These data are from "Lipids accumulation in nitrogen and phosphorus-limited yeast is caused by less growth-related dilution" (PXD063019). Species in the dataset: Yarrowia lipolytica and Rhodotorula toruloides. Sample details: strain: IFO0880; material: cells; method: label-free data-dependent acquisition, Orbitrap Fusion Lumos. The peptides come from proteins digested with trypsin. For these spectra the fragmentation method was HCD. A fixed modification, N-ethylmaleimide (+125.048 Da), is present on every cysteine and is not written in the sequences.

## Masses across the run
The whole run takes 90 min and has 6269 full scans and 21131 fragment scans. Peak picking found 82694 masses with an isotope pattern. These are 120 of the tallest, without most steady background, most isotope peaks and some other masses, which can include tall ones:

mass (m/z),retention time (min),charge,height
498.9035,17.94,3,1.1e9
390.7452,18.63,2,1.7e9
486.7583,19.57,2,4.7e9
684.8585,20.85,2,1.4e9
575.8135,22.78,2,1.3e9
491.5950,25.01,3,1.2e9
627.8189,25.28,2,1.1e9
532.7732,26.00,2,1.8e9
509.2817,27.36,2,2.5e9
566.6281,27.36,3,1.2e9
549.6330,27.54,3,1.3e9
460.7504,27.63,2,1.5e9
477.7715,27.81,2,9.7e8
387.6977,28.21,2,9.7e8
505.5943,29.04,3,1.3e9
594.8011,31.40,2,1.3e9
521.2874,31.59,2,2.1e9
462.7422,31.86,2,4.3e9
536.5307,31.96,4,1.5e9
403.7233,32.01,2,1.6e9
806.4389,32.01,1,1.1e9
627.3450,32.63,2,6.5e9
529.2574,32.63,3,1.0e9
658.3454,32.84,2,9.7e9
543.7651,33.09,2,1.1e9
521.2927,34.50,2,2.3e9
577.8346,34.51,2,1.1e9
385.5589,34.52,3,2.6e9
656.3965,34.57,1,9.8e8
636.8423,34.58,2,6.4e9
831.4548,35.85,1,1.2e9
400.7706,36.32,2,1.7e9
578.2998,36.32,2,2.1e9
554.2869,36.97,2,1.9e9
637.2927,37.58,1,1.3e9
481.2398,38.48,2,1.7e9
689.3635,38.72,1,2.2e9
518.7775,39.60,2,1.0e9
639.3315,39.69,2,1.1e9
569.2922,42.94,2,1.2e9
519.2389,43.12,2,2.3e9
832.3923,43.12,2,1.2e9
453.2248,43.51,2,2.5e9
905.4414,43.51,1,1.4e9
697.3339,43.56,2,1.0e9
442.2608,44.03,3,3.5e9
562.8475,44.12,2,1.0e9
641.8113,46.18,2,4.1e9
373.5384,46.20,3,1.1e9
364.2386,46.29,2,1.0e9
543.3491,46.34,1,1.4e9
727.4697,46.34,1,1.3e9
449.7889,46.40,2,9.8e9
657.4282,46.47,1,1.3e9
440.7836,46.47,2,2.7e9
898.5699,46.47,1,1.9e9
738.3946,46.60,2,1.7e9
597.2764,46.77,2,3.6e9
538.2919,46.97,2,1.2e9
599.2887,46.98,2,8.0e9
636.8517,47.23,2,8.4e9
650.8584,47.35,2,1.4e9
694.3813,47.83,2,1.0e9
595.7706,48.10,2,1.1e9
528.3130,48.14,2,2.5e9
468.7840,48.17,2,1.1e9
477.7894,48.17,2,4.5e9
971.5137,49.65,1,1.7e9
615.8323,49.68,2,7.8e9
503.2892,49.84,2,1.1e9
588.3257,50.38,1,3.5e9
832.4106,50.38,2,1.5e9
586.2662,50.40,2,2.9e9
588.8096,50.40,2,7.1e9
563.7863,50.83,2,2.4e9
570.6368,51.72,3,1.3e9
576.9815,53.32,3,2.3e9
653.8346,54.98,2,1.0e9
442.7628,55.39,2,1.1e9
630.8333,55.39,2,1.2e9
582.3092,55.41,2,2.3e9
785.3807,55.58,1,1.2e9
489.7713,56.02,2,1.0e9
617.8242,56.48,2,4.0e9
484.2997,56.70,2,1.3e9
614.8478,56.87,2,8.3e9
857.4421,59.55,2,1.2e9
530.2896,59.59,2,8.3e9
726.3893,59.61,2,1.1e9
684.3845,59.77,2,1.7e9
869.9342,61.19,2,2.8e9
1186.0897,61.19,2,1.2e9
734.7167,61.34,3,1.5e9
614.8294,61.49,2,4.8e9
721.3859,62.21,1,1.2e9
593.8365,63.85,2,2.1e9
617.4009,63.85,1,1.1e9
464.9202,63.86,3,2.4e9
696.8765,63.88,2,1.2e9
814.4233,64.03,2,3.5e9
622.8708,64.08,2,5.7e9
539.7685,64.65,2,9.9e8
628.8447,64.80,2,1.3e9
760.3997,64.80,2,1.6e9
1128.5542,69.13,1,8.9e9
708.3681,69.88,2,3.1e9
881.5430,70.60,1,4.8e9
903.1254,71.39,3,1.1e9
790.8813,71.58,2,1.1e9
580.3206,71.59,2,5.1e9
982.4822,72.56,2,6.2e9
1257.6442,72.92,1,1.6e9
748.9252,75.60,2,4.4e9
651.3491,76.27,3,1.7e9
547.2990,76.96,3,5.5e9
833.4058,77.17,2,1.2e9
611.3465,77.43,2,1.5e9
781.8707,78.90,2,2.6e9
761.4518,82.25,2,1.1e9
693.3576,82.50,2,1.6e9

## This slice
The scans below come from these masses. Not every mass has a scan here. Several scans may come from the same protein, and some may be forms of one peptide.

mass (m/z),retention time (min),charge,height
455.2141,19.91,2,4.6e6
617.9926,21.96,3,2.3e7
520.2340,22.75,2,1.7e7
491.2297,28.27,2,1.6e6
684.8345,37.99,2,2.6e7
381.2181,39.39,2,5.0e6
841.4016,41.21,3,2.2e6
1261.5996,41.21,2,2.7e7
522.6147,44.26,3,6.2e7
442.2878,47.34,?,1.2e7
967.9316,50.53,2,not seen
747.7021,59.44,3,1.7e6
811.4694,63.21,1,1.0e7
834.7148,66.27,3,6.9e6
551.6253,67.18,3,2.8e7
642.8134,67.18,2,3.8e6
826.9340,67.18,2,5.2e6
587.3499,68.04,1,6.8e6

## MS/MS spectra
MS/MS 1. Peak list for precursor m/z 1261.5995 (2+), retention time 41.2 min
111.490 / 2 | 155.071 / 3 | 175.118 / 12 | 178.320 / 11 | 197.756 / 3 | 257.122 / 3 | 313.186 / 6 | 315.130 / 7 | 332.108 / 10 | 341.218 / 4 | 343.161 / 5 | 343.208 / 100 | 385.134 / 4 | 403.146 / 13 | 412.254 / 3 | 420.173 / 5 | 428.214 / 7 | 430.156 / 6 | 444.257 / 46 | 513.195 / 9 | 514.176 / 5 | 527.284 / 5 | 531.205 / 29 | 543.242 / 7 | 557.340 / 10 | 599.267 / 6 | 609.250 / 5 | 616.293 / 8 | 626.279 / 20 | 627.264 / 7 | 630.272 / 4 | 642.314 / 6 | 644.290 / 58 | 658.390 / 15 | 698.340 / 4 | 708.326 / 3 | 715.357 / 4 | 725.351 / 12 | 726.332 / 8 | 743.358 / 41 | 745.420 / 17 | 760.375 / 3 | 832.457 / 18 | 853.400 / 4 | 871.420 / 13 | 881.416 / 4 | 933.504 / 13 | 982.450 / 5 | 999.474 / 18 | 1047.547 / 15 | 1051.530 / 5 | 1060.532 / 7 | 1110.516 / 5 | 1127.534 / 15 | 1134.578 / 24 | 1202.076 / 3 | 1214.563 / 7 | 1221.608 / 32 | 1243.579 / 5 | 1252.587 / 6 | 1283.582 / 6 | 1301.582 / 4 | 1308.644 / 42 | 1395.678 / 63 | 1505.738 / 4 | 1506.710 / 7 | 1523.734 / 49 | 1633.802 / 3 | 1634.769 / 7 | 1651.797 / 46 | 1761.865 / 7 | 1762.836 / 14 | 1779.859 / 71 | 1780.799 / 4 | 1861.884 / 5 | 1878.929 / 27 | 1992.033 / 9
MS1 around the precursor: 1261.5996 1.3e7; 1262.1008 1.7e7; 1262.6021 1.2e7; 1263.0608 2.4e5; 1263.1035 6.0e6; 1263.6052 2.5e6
Putative IDs:
- TDDAQLVQQQSSSSNTSSTLTPAR	99%
Protein: Proteophosphoglycan ppg4 (FGENESH: predicted gene_16.146, A0A0K3CNP3)
Fragment assignments:
175.118  y1
313.186  internal AQL
315.130  internal DAQ
332.108  b3
341.218  internal QLV
343.208  y3
385.134  b4-H2O
403.146  b4
412.254  internal AQLV
428.214  internal DAQL
430.156  internal DDAQ
444.257  y4
513.195  b5-H2O
514.176  b5-NH3
531.205  b5
557.340  y5
616.293  a6
626.279  b6-H2O
627.264  b6-NH3
644.290  b6
658.390  y6
698.340  y14 2+
725.351  b7-H2O
726.332  b7-NH3
743.358  b7
745.420  y7
832.457  y8
853.400  b8-H2O
871.420  b8
881.416  y17-H2O 2+
933.504  y9
982.450  b9-NH3
999.474  b9
1047.547  y10
1051.530  y20-H2O 2+
1060.532  y20 2+
1110.516  b10-NH3
1127.534  b10
1134.578  y11
1202.076  y23-H2O 2+
1214.563  b11
1221.608  y12
1252.587  p-H2O 2+
1283.582  b12-H2O
1301.582  b12
1308.644  y13
1395.678  y14
1505.738  y15-H2O
1506.710  y15-NH3
1523.734  y15
1633.802  y16-H2O
1634.769  y16-NH3
1651.797  y16
1762.836  y17-NH3
1779.859  y17
1861.884  y18-NH3
1878.929  y18

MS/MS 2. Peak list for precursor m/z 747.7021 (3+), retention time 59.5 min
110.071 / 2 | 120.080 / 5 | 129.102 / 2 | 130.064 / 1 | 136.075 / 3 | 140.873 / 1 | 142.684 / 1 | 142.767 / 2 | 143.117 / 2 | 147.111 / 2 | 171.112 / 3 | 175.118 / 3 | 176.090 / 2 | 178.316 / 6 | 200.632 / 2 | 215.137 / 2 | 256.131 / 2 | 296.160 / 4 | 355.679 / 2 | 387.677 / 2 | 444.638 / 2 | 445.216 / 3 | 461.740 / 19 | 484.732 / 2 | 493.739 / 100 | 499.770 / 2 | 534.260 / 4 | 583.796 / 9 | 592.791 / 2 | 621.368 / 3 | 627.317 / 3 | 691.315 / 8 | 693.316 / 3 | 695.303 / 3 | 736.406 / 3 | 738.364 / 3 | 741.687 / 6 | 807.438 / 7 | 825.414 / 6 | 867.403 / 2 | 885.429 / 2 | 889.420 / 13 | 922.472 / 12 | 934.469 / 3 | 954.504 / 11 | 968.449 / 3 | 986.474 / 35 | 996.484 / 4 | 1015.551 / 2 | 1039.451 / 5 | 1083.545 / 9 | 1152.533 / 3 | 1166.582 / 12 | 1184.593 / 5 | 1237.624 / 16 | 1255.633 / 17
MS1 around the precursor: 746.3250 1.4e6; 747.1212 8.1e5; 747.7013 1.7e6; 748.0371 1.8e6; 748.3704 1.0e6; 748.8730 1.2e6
Putative IDs:
- AVTVHLDAFETAPPTPSNAM(+15.99)R	99%
Protein: CnHHK4 protein (AAT19DRAFT_11443, A0A2S9ZWT2)
Fragment assignments:
110.071  immonium H
120.080  immonium F
143.117  a2
171.112  b2
175.118  y1
296.160  internal PPT
387.677  y7-H2O 2+
445.216  y8 2+
461.740  y9-CH4SO 2+
484.732  y9-H2O 2+
493.739  y9 2+
583.796  b11-H2O 2+
592.791  b11 2+
621.368  b6
627.317  y6-CH4SO
691.315  y6
736.406  b7
741.687  p-H2O 3+
807.438  b8
867.403  y16 2+
889.420  y8
922.472  y9-CH4SO
954.504  b9
968.449  y9-H2O
986.474  y9
1083.545  b10
1166.582  b11-H2O
1184.593  b11
1237.624  b12-H2O
1255.633  b12

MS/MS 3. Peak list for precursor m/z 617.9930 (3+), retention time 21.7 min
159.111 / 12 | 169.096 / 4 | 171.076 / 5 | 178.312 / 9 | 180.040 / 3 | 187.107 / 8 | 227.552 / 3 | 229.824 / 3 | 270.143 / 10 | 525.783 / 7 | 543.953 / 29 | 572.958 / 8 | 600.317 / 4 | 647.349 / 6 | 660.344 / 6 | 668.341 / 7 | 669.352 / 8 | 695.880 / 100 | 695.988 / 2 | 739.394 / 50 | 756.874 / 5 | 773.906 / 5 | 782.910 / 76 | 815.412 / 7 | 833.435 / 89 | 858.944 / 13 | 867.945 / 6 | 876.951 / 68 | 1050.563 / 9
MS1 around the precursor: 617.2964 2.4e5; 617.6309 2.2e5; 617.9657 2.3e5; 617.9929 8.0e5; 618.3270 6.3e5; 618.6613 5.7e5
Putative IDs:
- VSTSSPSRPPPVQQTQR	99%
Protein: Proteophosphoglycan ppg4 (FGENESH: predicted gene_16.146, A0A0K3CNP3)
Fragment assignments:
159.111  a2
169.096  b2-H2O
187.107  b2
270.143  b3-H2O
525.783  y9 2+
647.349  y11 2+
660.344  y5
695.880  y12 2+
739.394  y13 2+
773.906  y14-H2O 2+
782.910  y14 2+
833.435  y15 2+
867.945  y16-H2O 2+
876.951  y16 2+
1050.563  y9

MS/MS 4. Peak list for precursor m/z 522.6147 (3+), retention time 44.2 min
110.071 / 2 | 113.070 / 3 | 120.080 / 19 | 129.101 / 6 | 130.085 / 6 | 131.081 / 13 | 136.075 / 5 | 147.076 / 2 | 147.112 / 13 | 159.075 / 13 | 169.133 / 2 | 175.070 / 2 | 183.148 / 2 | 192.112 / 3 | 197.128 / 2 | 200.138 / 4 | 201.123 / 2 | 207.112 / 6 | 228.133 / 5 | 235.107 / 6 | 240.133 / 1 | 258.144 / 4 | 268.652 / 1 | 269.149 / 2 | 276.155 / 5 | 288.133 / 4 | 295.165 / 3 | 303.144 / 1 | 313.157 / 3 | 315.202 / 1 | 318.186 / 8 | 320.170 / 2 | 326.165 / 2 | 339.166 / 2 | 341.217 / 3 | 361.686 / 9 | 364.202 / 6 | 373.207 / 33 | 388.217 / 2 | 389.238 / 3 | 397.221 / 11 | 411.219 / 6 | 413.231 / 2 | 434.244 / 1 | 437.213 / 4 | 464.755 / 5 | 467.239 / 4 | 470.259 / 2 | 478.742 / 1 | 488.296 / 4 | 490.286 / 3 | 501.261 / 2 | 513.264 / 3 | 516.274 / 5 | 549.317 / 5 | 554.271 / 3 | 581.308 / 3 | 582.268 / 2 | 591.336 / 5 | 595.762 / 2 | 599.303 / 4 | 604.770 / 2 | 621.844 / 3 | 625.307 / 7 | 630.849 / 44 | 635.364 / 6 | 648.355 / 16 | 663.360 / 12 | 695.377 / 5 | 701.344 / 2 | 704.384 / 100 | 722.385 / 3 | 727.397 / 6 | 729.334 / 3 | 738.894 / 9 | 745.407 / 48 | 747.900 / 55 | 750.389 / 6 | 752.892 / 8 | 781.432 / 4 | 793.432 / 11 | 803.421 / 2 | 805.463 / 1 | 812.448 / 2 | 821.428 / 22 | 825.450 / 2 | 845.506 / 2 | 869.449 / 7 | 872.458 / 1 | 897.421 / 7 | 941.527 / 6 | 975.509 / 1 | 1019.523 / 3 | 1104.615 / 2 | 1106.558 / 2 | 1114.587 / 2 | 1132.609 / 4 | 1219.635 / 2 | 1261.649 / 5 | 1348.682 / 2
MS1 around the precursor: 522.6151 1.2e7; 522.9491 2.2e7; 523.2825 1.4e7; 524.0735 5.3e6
Putative IDs:
- ASFYRPVPGTTLEK	99%
Protein: Pyridoxamine 5'-phosphate oxidase Alr4036 family FMN-binding domain-containing protein (AAT19DRAFT_15921, A0A2T0A577)
Fragment assignments:
120.080  immonium F
129.101  y1-H2O
130.085  y1-NH3
131.081  a2
136.075  immonium Y
147.112  y1
159.075  b2
169.133  internal PV-CO
197.128  internal PV
207.112  internal SF-CO
235.107  internal SF
258.144  y2-H2O
276.155  y2
288.133  b3-H2O
313.157  b5 2+
320.170  internal YR
361.686  b6 2+
364.202  y7-H2O 2+
373.207  y7 2+
389.238  y3
411.219  b7 2+
467.239  internal FYR
470.259  internal PGTTL
490.286  y4
549.317  y10 2+
554.271  internal SFYR
591.336  y5
599.303  internal PGTTLE
621.844  y11-H2O 2+
625.307  b5
630.849  y11 2+
648.355  y6
695.377  y12-H2O 2+
704.384  y12 2+
727.397  y7-H2O
738.894  y13-H2O 2+
745.407  y7
747.900  y13 2+
793.432  a7
803.421  b7-H2O
821.428  b7
941.527  y9
975.509  b9
Apparently also in the isolation window: DFYRFPAK, 2+, precursor 522.27. Ions: y3 315.202, b4 582.268, b5 729.334, y6 781.432, b7 897.421

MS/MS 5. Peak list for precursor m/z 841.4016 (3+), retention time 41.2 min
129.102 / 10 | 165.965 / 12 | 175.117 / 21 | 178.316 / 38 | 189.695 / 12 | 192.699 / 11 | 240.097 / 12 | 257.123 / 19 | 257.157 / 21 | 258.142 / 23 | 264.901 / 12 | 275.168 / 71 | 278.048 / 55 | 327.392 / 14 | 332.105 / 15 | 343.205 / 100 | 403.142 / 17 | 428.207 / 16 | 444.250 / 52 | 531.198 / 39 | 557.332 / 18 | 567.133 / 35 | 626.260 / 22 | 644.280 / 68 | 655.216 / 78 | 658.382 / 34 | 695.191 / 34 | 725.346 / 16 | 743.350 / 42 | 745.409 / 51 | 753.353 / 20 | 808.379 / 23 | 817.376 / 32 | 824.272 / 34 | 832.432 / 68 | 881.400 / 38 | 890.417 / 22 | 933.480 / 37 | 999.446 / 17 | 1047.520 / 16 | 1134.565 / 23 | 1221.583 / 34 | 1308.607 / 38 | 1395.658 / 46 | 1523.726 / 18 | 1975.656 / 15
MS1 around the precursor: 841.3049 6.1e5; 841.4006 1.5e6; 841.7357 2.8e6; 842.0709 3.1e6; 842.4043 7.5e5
Same neutral mass as scan 1, in a different charge state and at about the same time. Recurring here: scan 1's y4, y5, y6, y7, y11, y12, y14 and y15.
Putative IDs:
- TDDAQLVQQQSSSSNTSSTLTPAR	99%
Protein: Proteophosphoglycan ppg4 (FGENESH: predicted gene_16.146, A0A0K3CNP3)
Fragment assignments:
175.117  y1
257.123  internal QQ
332.105  b3
343.205  y3
403.142  b4
428.207  internal DAQL
444.250  y4
531.198  b5
557.332  y5
626.260  b6-H2O
644.280  b6
658.382  y6
725.346  b7-H2O
743.350  b7
745.409  y7
753.353  y15-H2O 2+
817.376  y16-H2O 2+
832.432  y8
881.400  y17-H2O 2+
890.417  y17 2+
933.480  y9
999.446  b9
1047.520  y10
1134.565  y11
1221.583  y12
1308.607  y13
1395.658  y14
1523.726  y15

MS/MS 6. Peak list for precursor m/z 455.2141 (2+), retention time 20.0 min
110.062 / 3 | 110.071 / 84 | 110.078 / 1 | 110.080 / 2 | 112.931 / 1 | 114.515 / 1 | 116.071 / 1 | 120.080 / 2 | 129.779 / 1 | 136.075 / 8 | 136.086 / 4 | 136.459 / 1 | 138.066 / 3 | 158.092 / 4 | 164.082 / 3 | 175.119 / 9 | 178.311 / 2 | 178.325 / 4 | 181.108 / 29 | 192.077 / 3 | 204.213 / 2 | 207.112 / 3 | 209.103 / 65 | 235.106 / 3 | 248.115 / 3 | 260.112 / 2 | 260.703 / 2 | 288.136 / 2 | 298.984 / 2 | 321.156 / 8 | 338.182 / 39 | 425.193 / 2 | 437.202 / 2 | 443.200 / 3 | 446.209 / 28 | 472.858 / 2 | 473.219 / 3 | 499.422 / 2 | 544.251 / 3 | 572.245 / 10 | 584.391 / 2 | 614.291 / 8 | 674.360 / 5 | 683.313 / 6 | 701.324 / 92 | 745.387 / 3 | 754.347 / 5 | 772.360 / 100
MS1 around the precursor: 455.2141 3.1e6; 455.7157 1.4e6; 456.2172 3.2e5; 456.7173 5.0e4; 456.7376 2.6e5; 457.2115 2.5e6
Putative IDs:
- HASFEYR	99%
Protein: CnHHK4 protein (AAT19DRAFT_11443, A0A2S9ZWT2)
Fragment assignments:
110.071  immonium H
120.080  immonium F
136.075  immonium Y
158.092  y1-NH3
175.119  y1
181.108  a2
207.112  internal SF-CO
209.103  b2
235.106  internal SF
321.156  y2-NH3
338.182  y2
425.193  b4-H2O
443.200  b4
446.209  p-H2O 2+
544.251  a5
572.245  b5
614.291  y4
683.313  y5-H2O
701.324  y5
754.347  y6-H2O
772.360  y6

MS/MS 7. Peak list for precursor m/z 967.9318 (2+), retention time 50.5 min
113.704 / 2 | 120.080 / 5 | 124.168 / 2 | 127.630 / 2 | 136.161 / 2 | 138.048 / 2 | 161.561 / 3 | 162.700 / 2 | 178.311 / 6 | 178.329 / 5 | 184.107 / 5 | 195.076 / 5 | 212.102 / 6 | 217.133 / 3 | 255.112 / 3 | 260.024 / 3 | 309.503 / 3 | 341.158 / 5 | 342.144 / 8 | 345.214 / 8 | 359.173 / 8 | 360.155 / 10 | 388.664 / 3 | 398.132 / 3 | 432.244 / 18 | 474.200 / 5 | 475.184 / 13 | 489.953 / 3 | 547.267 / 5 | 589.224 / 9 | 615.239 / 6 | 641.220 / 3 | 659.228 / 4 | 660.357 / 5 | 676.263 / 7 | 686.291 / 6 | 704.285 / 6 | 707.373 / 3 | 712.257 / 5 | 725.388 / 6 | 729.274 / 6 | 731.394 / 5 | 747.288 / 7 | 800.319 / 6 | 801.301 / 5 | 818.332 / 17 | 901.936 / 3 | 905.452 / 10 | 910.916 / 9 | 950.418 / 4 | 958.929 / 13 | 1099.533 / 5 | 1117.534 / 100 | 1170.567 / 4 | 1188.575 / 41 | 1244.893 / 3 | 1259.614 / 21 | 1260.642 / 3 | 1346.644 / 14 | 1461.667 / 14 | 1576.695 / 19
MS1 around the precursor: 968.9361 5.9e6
Putative IDs:
- NPFDDSAAPDSSALDSPTK	99%
Protein: FGENESH: predicted gene_1.700 protein (FGENESH: predicted gene_1.700, A0A0K3C5A8)
Fragment assignments:
120.080  immonium F
184.107  a2
195.076  b2-NH3
212.102  b2
341.158  b3-H2O
342.144  b3-NH3
345.214  y3
359.173  b3
360.155  internal PFD
432.244  y4
474.200  b4
475.184  internal PFDD
547.267  y5
589.224  b5
659.228  b6-NH3
660.357  y6
676.263  b6
729.274  b7-H2O
731.394  y7
747.288  b7
800.319  b8-H2O
801.301  b8-NH3
818.332  b8
905.452  y9
910.916  y18 2+
958.929  p-H2O 2+
1099.533  y11-H2O
1117.534  y11
1170.567  y12-H2O
1188.575  y12
1259.614  y13
1346.644  y14
1461.667  y15
1576.695  y16

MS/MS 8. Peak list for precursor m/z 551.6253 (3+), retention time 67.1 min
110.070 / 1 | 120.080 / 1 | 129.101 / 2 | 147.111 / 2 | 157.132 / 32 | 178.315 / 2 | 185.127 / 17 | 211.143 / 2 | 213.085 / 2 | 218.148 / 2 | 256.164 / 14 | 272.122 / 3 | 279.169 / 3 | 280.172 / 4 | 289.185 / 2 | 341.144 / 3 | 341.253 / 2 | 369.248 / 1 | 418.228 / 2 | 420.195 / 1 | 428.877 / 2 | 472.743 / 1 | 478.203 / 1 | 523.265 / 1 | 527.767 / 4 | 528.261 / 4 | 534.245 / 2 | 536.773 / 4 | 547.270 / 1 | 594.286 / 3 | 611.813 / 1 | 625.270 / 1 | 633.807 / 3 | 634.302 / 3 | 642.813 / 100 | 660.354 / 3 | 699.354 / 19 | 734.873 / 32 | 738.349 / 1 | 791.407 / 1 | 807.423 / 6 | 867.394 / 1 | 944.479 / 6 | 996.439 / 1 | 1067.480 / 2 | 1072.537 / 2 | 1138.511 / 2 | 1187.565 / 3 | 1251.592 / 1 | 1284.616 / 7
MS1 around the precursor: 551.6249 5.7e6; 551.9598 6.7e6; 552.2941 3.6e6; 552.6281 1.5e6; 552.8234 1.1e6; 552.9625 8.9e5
Putative IDs:
- ALALPDQHFLEEAAK	99%
Protein: Mitochondrial intermembrane space import and assembly protein 40 (AAT19DRAFT_13748, A0A2T0ACH2)
Fragment assignments:
110.070  immonium H
120.080  immonium F
129.101  y1-H2O
147.111  y1
157.132  a2
185.127  b2
211.143  internal LP
213.085  internal PD
218.148  y2
256.164  b3
272.122  internal EAA
289.185  y3
341.144  internal PDQ
341.253  a4
369.248  b4
418.228  y4
472.743  y8 2+
478.203  internal PDQH
527.767  y9-H2O 2+
528.261  y9-NH3 2+
536.773  y9 2+
547.270  y5
594.286  y10 2+
625.270  internal PDQHF
633.807  y11-H2O 2+
634.302  y11-NH3 2+
642.813  y11 2+
660.354  y6
699.354  y12 2+
734.873  y13 2+
738.349  internal PDQHFL
791.407  y14 2+
807.423  y7
944.479  y8
1072.537  y9
1187.565  y10
1284.616  y11

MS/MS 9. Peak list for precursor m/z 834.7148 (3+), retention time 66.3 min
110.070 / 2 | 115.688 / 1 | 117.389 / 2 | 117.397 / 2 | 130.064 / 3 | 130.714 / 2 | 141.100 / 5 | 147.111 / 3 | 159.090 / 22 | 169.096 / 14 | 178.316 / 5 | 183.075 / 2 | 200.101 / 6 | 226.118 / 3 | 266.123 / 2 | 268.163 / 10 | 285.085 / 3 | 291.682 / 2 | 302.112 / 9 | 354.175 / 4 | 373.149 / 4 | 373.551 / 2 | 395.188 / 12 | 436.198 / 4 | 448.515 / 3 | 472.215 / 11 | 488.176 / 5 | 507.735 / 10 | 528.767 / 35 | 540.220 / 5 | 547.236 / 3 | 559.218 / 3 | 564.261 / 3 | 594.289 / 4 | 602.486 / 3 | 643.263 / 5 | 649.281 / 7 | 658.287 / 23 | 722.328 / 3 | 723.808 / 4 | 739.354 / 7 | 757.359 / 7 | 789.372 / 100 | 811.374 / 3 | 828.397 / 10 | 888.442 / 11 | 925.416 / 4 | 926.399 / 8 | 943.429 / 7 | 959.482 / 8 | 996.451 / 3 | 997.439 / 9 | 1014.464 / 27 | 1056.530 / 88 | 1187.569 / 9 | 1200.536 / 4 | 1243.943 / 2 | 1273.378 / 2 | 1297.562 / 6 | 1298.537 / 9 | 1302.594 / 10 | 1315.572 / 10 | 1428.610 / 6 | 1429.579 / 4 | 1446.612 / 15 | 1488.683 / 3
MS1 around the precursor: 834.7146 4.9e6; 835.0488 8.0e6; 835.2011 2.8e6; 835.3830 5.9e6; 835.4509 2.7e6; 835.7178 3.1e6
Putative IDs:
- QHQYSLADAWDMPAVPQQSSDK	99%
Protein: Proteophosphoglycan ppg4 (FGENESH: predicted gene_16.146, A0A0K3CNP3)
Fragment assignments:
110.070  immonium H
141.100  internal PA-CO
147.111  y1
159.090  immonium W
169.096  internal PA
226.118  internal PQ
266.123  b2
268.163  internal PAV
302.112  internal WD
354.175  internal PQQ
373.149  internal DAW
395.188  y7 2+
436.198  y4
472.215  b8 2+
488.176  internal DAWD
507.735  b9 2+
528.767  y10 2+
540.220  b4-NH3
547.236  y5-NH3
564.261  y5
594.289  y11 2+
643.263  internal PQQSSD
649.281  b11-H2O 2+
658.287  b11 2+
723.808  b12 2+
739.354  b6-H2O
757.359  b6
789.372  y7
811.374  b7-NH3
828.397  b7
888.442  y8
925.416  b8-H2O
926.399  b8-NH3
943.429  b8
959.482  y9
996.451  b9-H2O
997.439  b9-NH3
1014.464  b9
1056.530  y10
1187.569  y11
1200.536  b10
1297.562  b11-H2O
1298.537  b11-NH3
1302.594  y12
1315.572  b11
1428.610  b12-H2O
1429.579  b12-NH3
1446.612  b12
1488.683  y13

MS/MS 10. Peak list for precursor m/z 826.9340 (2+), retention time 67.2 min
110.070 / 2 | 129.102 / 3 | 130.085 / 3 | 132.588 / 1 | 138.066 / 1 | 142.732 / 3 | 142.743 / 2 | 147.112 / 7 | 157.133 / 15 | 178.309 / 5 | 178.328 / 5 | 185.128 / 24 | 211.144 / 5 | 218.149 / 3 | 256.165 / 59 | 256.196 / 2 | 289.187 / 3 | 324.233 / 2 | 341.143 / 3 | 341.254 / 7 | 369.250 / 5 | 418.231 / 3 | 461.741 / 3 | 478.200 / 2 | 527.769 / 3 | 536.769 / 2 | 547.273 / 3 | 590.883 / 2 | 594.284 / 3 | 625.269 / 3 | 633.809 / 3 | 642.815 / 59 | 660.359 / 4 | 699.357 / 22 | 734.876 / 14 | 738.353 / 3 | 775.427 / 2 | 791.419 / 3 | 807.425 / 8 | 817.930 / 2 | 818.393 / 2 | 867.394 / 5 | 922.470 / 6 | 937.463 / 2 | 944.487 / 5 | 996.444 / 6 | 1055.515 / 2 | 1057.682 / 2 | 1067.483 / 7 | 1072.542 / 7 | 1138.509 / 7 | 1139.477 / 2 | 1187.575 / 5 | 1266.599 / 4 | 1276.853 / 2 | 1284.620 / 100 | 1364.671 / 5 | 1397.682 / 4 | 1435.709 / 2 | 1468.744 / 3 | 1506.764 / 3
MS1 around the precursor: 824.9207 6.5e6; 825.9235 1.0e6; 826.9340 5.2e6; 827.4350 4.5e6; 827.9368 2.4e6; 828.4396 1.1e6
The same neutral mass as scan 8, at another charge and at about the same time. The peaks in common include that scan's y9 2+, y10, y10 2+, y11, y11 2+, y12 2+, y13 2+ and y14 2+.
Putative IDs:
- ALALPDQHFLEEAAK	99%
Protein: Mitochondrial intermembrane space import and assembly protein 40 (AAT19DRAFT_13748, A0A2T0ACH2)
Fragment assignments:
110.070  immonium H
129.102  y1-H2O
130.085  y1-NH3
147.112  y1
157.133  a2
185.128  b2
211.144  internal LP
218.149  y2
256.165  b3
289.187  y3
341.143  internal PDQ
341.254  a4
369.250  b4
418.231  y4
527.769  y9-H2O 2+
536.769  y9 2+
547.273  y5
594.284  y10 2+
625.269  internal PDQHF
633.809  y11-H2O 2+
642.815  y11 2+
660.359  y6
699.357  y12 2+
734.876  y13 2+
738.353  internal PDQHFL
791.419  y14 2+
807.425  y7
817.930  p-H2O 2+
944.487  y8
1055.515  y9-NH3
1072.542  y9
1187.575  y10
1266.599  y11-H2O
1284.620  y11
1364.671  b12
1435.709  b13
1468.744  y13
1506.764  b14

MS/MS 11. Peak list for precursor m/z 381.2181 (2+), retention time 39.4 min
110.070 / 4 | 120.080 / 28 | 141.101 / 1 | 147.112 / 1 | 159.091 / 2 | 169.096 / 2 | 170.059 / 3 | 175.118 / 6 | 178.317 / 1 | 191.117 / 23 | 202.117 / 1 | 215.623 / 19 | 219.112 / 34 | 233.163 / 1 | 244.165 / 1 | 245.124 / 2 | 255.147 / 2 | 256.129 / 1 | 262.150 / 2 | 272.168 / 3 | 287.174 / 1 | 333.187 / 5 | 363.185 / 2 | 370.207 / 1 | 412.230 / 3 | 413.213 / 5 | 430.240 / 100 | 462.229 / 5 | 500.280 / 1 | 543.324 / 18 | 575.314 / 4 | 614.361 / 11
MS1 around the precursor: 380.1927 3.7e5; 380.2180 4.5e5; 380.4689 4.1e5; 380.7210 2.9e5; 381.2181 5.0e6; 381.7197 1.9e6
Putative IDs:
- FAIPASR	99%
Protein: CnHHK4 protein (AAT19DRAFT_11443, A0A2S9ZWT2)
Fragment assignments:
120.080  immonium F
141.101  internal PA-CO
169.096  internal PA
175.118  y1
191.117  a2
215.623  y4 2+
219.112  b2
245.124  y2-NH3
256.129  internal PAS
262.150  y2
272.168  y5 2+
333.187  y3
412.230  y4-H2O
413.213  y4-NH3
430.240  y4
500.280  b5
543.324  y5
614.361  y6

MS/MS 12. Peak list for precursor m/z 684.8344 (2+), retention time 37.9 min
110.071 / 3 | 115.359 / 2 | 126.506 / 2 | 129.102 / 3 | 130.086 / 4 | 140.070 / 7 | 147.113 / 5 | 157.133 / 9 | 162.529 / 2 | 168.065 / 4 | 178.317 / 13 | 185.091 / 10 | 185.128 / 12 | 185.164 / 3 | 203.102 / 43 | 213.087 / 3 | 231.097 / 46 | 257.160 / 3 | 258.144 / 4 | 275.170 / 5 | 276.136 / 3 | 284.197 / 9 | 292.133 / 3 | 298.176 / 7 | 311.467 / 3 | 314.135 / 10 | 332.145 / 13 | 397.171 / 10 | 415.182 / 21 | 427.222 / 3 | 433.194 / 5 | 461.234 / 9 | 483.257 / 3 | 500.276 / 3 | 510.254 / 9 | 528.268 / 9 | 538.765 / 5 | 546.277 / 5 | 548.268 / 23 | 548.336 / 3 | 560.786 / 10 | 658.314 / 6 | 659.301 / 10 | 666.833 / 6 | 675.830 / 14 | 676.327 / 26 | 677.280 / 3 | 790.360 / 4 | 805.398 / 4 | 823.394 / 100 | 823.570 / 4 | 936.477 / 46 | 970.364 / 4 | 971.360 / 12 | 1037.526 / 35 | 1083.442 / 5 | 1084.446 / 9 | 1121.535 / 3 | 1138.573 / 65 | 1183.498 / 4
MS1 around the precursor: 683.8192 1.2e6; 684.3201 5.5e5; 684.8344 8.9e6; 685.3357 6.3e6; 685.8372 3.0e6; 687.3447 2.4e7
Putative IDs:
- TETTLFQSGEQK	99%
Protein: FGENESH: predicted gene_1.700 protein (FGENESH: predicted gene_1.700, A0A0K3C5A8)
Fragment assignments:
129.102  y1-H2O
130.086  y1-NH3
147.113  y1
203.102  a2
213.087  b2-H2O
231.097  b2
257.160  y2-H2O
258.144  y2-NH3
275.170  y2
276.136  internal FQ
314.135  b3-H2O
332.145  b3
415.182  b4-H2O
433.194  b4
461.234  y4
528.268  b5-H2O
546.277  b5
548.268  y5
560.786  y10-H2O 2+
658.314  y6-H2O
659.301  y6-NH3
675.830  p-H2O 2+
676.327  y6
823.394  y7
936.477  y8
1037.526  y9
1138.573  y10

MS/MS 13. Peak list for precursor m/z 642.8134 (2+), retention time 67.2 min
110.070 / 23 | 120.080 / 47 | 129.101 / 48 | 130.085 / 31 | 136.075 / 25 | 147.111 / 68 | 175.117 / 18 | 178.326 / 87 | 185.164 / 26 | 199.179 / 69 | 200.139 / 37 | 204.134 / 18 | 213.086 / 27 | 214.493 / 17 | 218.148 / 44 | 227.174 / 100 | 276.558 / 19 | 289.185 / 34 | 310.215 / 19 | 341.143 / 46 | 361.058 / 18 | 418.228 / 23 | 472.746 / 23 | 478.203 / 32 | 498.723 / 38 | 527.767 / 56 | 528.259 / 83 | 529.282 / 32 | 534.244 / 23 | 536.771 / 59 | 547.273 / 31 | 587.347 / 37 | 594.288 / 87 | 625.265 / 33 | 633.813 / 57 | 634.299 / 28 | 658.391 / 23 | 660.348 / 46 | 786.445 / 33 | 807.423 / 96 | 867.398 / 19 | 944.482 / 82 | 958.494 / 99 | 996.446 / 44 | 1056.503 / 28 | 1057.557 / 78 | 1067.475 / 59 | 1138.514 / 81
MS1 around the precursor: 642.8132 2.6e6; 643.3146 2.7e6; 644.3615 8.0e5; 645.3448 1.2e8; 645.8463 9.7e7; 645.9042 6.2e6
Compared with scan 10, the neutral mass is about 368.24 Da lighter. The two peak together, so the shorter may have broken off the longer in the ion source. The peaks in common include scan 10's y3, y4, y5, y6, y7, y8, y9 2+ and y10 2+. Moved by the same mass: that scan's b12 to 996.446 (b8 here), b13 to 1067.475 (b9 here), b14 to 1138.514 (b10 here).
Putative IDs:
- PDQHFLEEAAK	99%
Protein: Mitochondrial intermembrane space import and assembly protein 40 (AAT19DRAFT_13748, A0A2T0ACH2)
Fragment assignments:
110.070  immonium H
120.080  immonium F
129.101  y1-H2O
130.085  y1-NH3
147.111  y1
200.139  y2-H2O
213.086  b2
218.148  y2
289.185  y3
341.143  b3
418.228  y4
472.746  y8 2+
478.203  b4
498.723  b8 2+
527.767  y9-H2O 2+
528.259  y9-NH3 2+
534.244  b9 2+
536.771  y9 2+
547.273  y5
594.288  y10 2+
625.265  b5
633.813  p-H2O 2+
634.299  p-NH3 2+
660.348  y6
807.423  y7
867.398  b7
944.482  y8
996.446  b8
1067.475  b9
1138.514  b10

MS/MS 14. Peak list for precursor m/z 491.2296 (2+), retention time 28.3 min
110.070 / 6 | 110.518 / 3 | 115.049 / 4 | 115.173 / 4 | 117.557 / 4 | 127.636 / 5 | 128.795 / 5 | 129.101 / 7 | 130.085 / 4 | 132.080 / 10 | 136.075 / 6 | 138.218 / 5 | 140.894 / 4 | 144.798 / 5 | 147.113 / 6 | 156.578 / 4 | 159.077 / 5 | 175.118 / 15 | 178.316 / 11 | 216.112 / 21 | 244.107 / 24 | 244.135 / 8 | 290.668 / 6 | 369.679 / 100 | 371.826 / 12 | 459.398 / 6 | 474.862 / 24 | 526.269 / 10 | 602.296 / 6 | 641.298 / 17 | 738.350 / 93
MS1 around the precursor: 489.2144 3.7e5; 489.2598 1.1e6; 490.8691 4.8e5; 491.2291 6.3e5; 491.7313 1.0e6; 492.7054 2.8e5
Putative IDs:
- GWPDDVHR	95%
Protein: CnHHK4 protein (AAT19DRAFT_11443, A0A2S9ZWT2)
Fragment assignments:
110.070  immonium H
175.118  y1
216.112  a2
244.107  b2
369.679  y6 2+
526.269  y4
641.298  y5
738.350  y6

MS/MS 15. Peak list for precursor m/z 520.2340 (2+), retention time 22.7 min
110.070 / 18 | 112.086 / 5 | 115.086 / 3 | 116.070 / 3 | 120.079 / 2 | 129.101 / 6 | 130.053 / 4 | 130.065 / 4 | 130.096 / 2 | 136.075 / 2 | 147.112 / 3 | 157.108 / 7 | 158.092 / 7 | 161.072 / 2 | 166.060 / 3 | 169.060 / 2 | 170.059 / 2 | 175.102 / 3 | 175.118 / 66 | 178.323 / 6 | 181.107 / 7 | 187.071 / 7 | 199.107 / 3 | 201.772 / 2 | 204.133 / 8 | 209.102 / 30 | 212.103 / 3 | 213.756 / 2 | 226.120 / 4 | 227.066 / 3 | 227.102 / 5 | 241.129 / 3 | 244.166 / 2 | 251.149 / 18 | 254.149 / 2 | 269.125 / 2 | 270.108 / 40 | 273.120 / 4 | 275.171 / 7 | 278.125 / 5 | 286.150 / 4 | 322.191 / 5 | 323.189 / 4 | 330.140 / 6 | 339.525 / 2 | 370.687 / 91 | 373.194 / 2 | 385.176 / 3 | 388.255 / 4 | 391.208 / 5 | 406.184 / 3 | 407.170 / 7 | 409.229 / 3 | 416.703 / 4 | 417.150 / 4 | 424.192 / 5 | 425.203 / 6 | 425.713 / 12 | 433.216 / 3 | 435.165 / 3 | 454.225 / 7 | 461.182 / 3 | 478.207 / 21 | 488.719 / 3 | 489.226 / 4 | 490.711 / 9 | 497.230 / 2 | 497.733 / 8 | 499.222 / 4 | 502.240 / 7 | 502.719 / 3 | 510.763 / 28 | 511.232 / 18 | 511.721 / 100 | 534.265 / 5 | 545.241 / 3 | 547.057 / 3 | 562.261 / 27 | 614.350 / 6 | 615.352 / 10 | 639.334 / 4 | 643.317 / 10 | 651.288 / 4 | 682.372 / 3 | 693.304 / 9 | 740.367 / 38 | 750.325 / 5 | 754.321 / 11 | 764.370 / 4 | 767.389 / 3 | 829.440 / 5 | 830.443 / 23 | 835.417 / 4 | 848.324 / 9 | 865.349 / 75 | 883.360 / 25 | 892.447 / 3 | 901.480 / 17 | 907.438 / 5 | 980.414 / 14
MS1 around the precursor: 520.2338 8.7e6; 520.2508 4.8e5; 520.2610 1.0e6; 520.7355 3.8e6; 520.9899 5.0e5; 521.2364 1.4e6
Putative IDs:
- REFEMGDR	99%
Protein: CnHHK4 protein (AAT19DRAFT_11443, A0A2S9ZWT2)
Fragment assignments:
112.086  immonium R-NH3
120.079  immonium F
157.108  y1-H2O
158.092  y1-NH3
175.118  y1
269.125  b2-NH3
273.120  y2-NH3
286.150  b2
330.140  y3-NH3
433.216  b3
461.182  y4-NH3
478.207  y4
511.232  p-H2O 2+
511.721  p-NH3 2+
534.265  a4
545.241  b4-NH3
562.261  b4
693.304  b5
750.325  b6
754.321  y6
848.324  b7-NH3
865.349  b7
883.360  y7

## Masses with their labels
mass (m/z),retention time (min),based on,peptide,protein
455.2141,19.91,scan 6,HASFEYR,CnHHK4 protein (A0A2S9ZWT2)
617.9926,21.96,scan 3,VSTSSPSRPPPVQQTQR,Proteophosphoglycan ppg4 (A0A0K3CNP3)
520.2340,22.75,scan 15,REFEMGDR,CnHHK4 protein (A0A2S9ZWT2)
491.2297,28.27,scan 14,GWPDDVHR,CnHHK4 protein (A0A2S9ZWT2)
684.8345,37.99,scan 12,TETTLFQSGEQK,FGENESH: predicted gene_1.700 protein (A0A0K3C5A8)
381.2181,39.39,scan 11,FAIPASR,CnHHK4 protein (A0A2S9ZWT2)
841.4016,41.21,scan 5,TDDAQLVQQQSSSSNTSSTLTPAR,Proteophosphoglycan ppg4 (A0A0K3CNP3)
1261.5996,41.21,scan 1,TDDAQLVQQQSSSSNTSSTLTPAR,Proteophosphoglycan ppg4 (A0A0K3CNP3)
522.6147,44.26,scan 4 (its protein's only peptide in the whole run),ASFYRPVPGTTLEK,Pyridoxamine 5'-phosphate oxidase Alr4036 family FMN-binding domain-containing protein (A0A2T0A577) (rests on one peptide)
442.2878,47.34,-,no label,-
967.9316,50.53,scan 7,NPFDDSAAPDSSALDSPTK,FGENESH: predicted gene_1.700 protein (A0A0K3C5A8)
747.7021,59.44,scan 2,AVTVHLDAFETAPPTPSNAM(+15.99)R,CnHHK4 protein (A0A2S9ZWT2)
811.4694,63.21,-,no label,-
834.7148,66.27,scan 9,QHQYSLADAWDMPAVPQQSSDK,Proteophosphoglycan ppg4 (A0A0K3CNP3)
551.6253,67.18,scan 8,ALALPDQHFLEEAAK,Mitochondrial intermembrane space import and assembly protein 40 (A0A2T0ACH2)
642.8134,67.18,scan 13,PDQHFLEEAAK,Mitochondrial intermembrane space import and assembly protein 40 (A0A2T0ACH2)
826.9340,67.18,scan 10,ALALPDQHFLEEAAK,Mitochondrial intermembrane space import and assembly protein 40 (A0A2T0ACH2)
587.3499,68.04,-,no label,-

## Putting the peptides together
- Scans 1, 3, 5 and 9: 3 peptides of Proteophosphoglycan ppg4 (FGENESH: predicted gene_16.146, A0A0K3CNP3). These scans cover residues 5-21, 203-224 and 310-333 of its 434 residues.
- Scans 2, 6, 11, 14 and 15: 5 peptides of CnHHK4 protein (AAT19DRAFT_11443, A0A2S9ZWT2). These scans cover residues 211-218, 1393-1400, 2008-2014, 2236-2256 and 2341-2347 of its 2546 residues.
- Scans 7 and 12: 2 peptides of FGENESH: predicted gene_1.700 protein (FGENESH: predicted gene_1.700, A0A0K3C5A8). These scans cover residues 419-437 and 794-805 of its 1148 residues.
- Scans 8, 10 and 13: 2 peptides of Mitochondrial intermembrane space import and assembly protein 40 (AAT19DRAFT_13748, A0A2T0ACH2). These scans cover residues 249-263 of its 278 residues.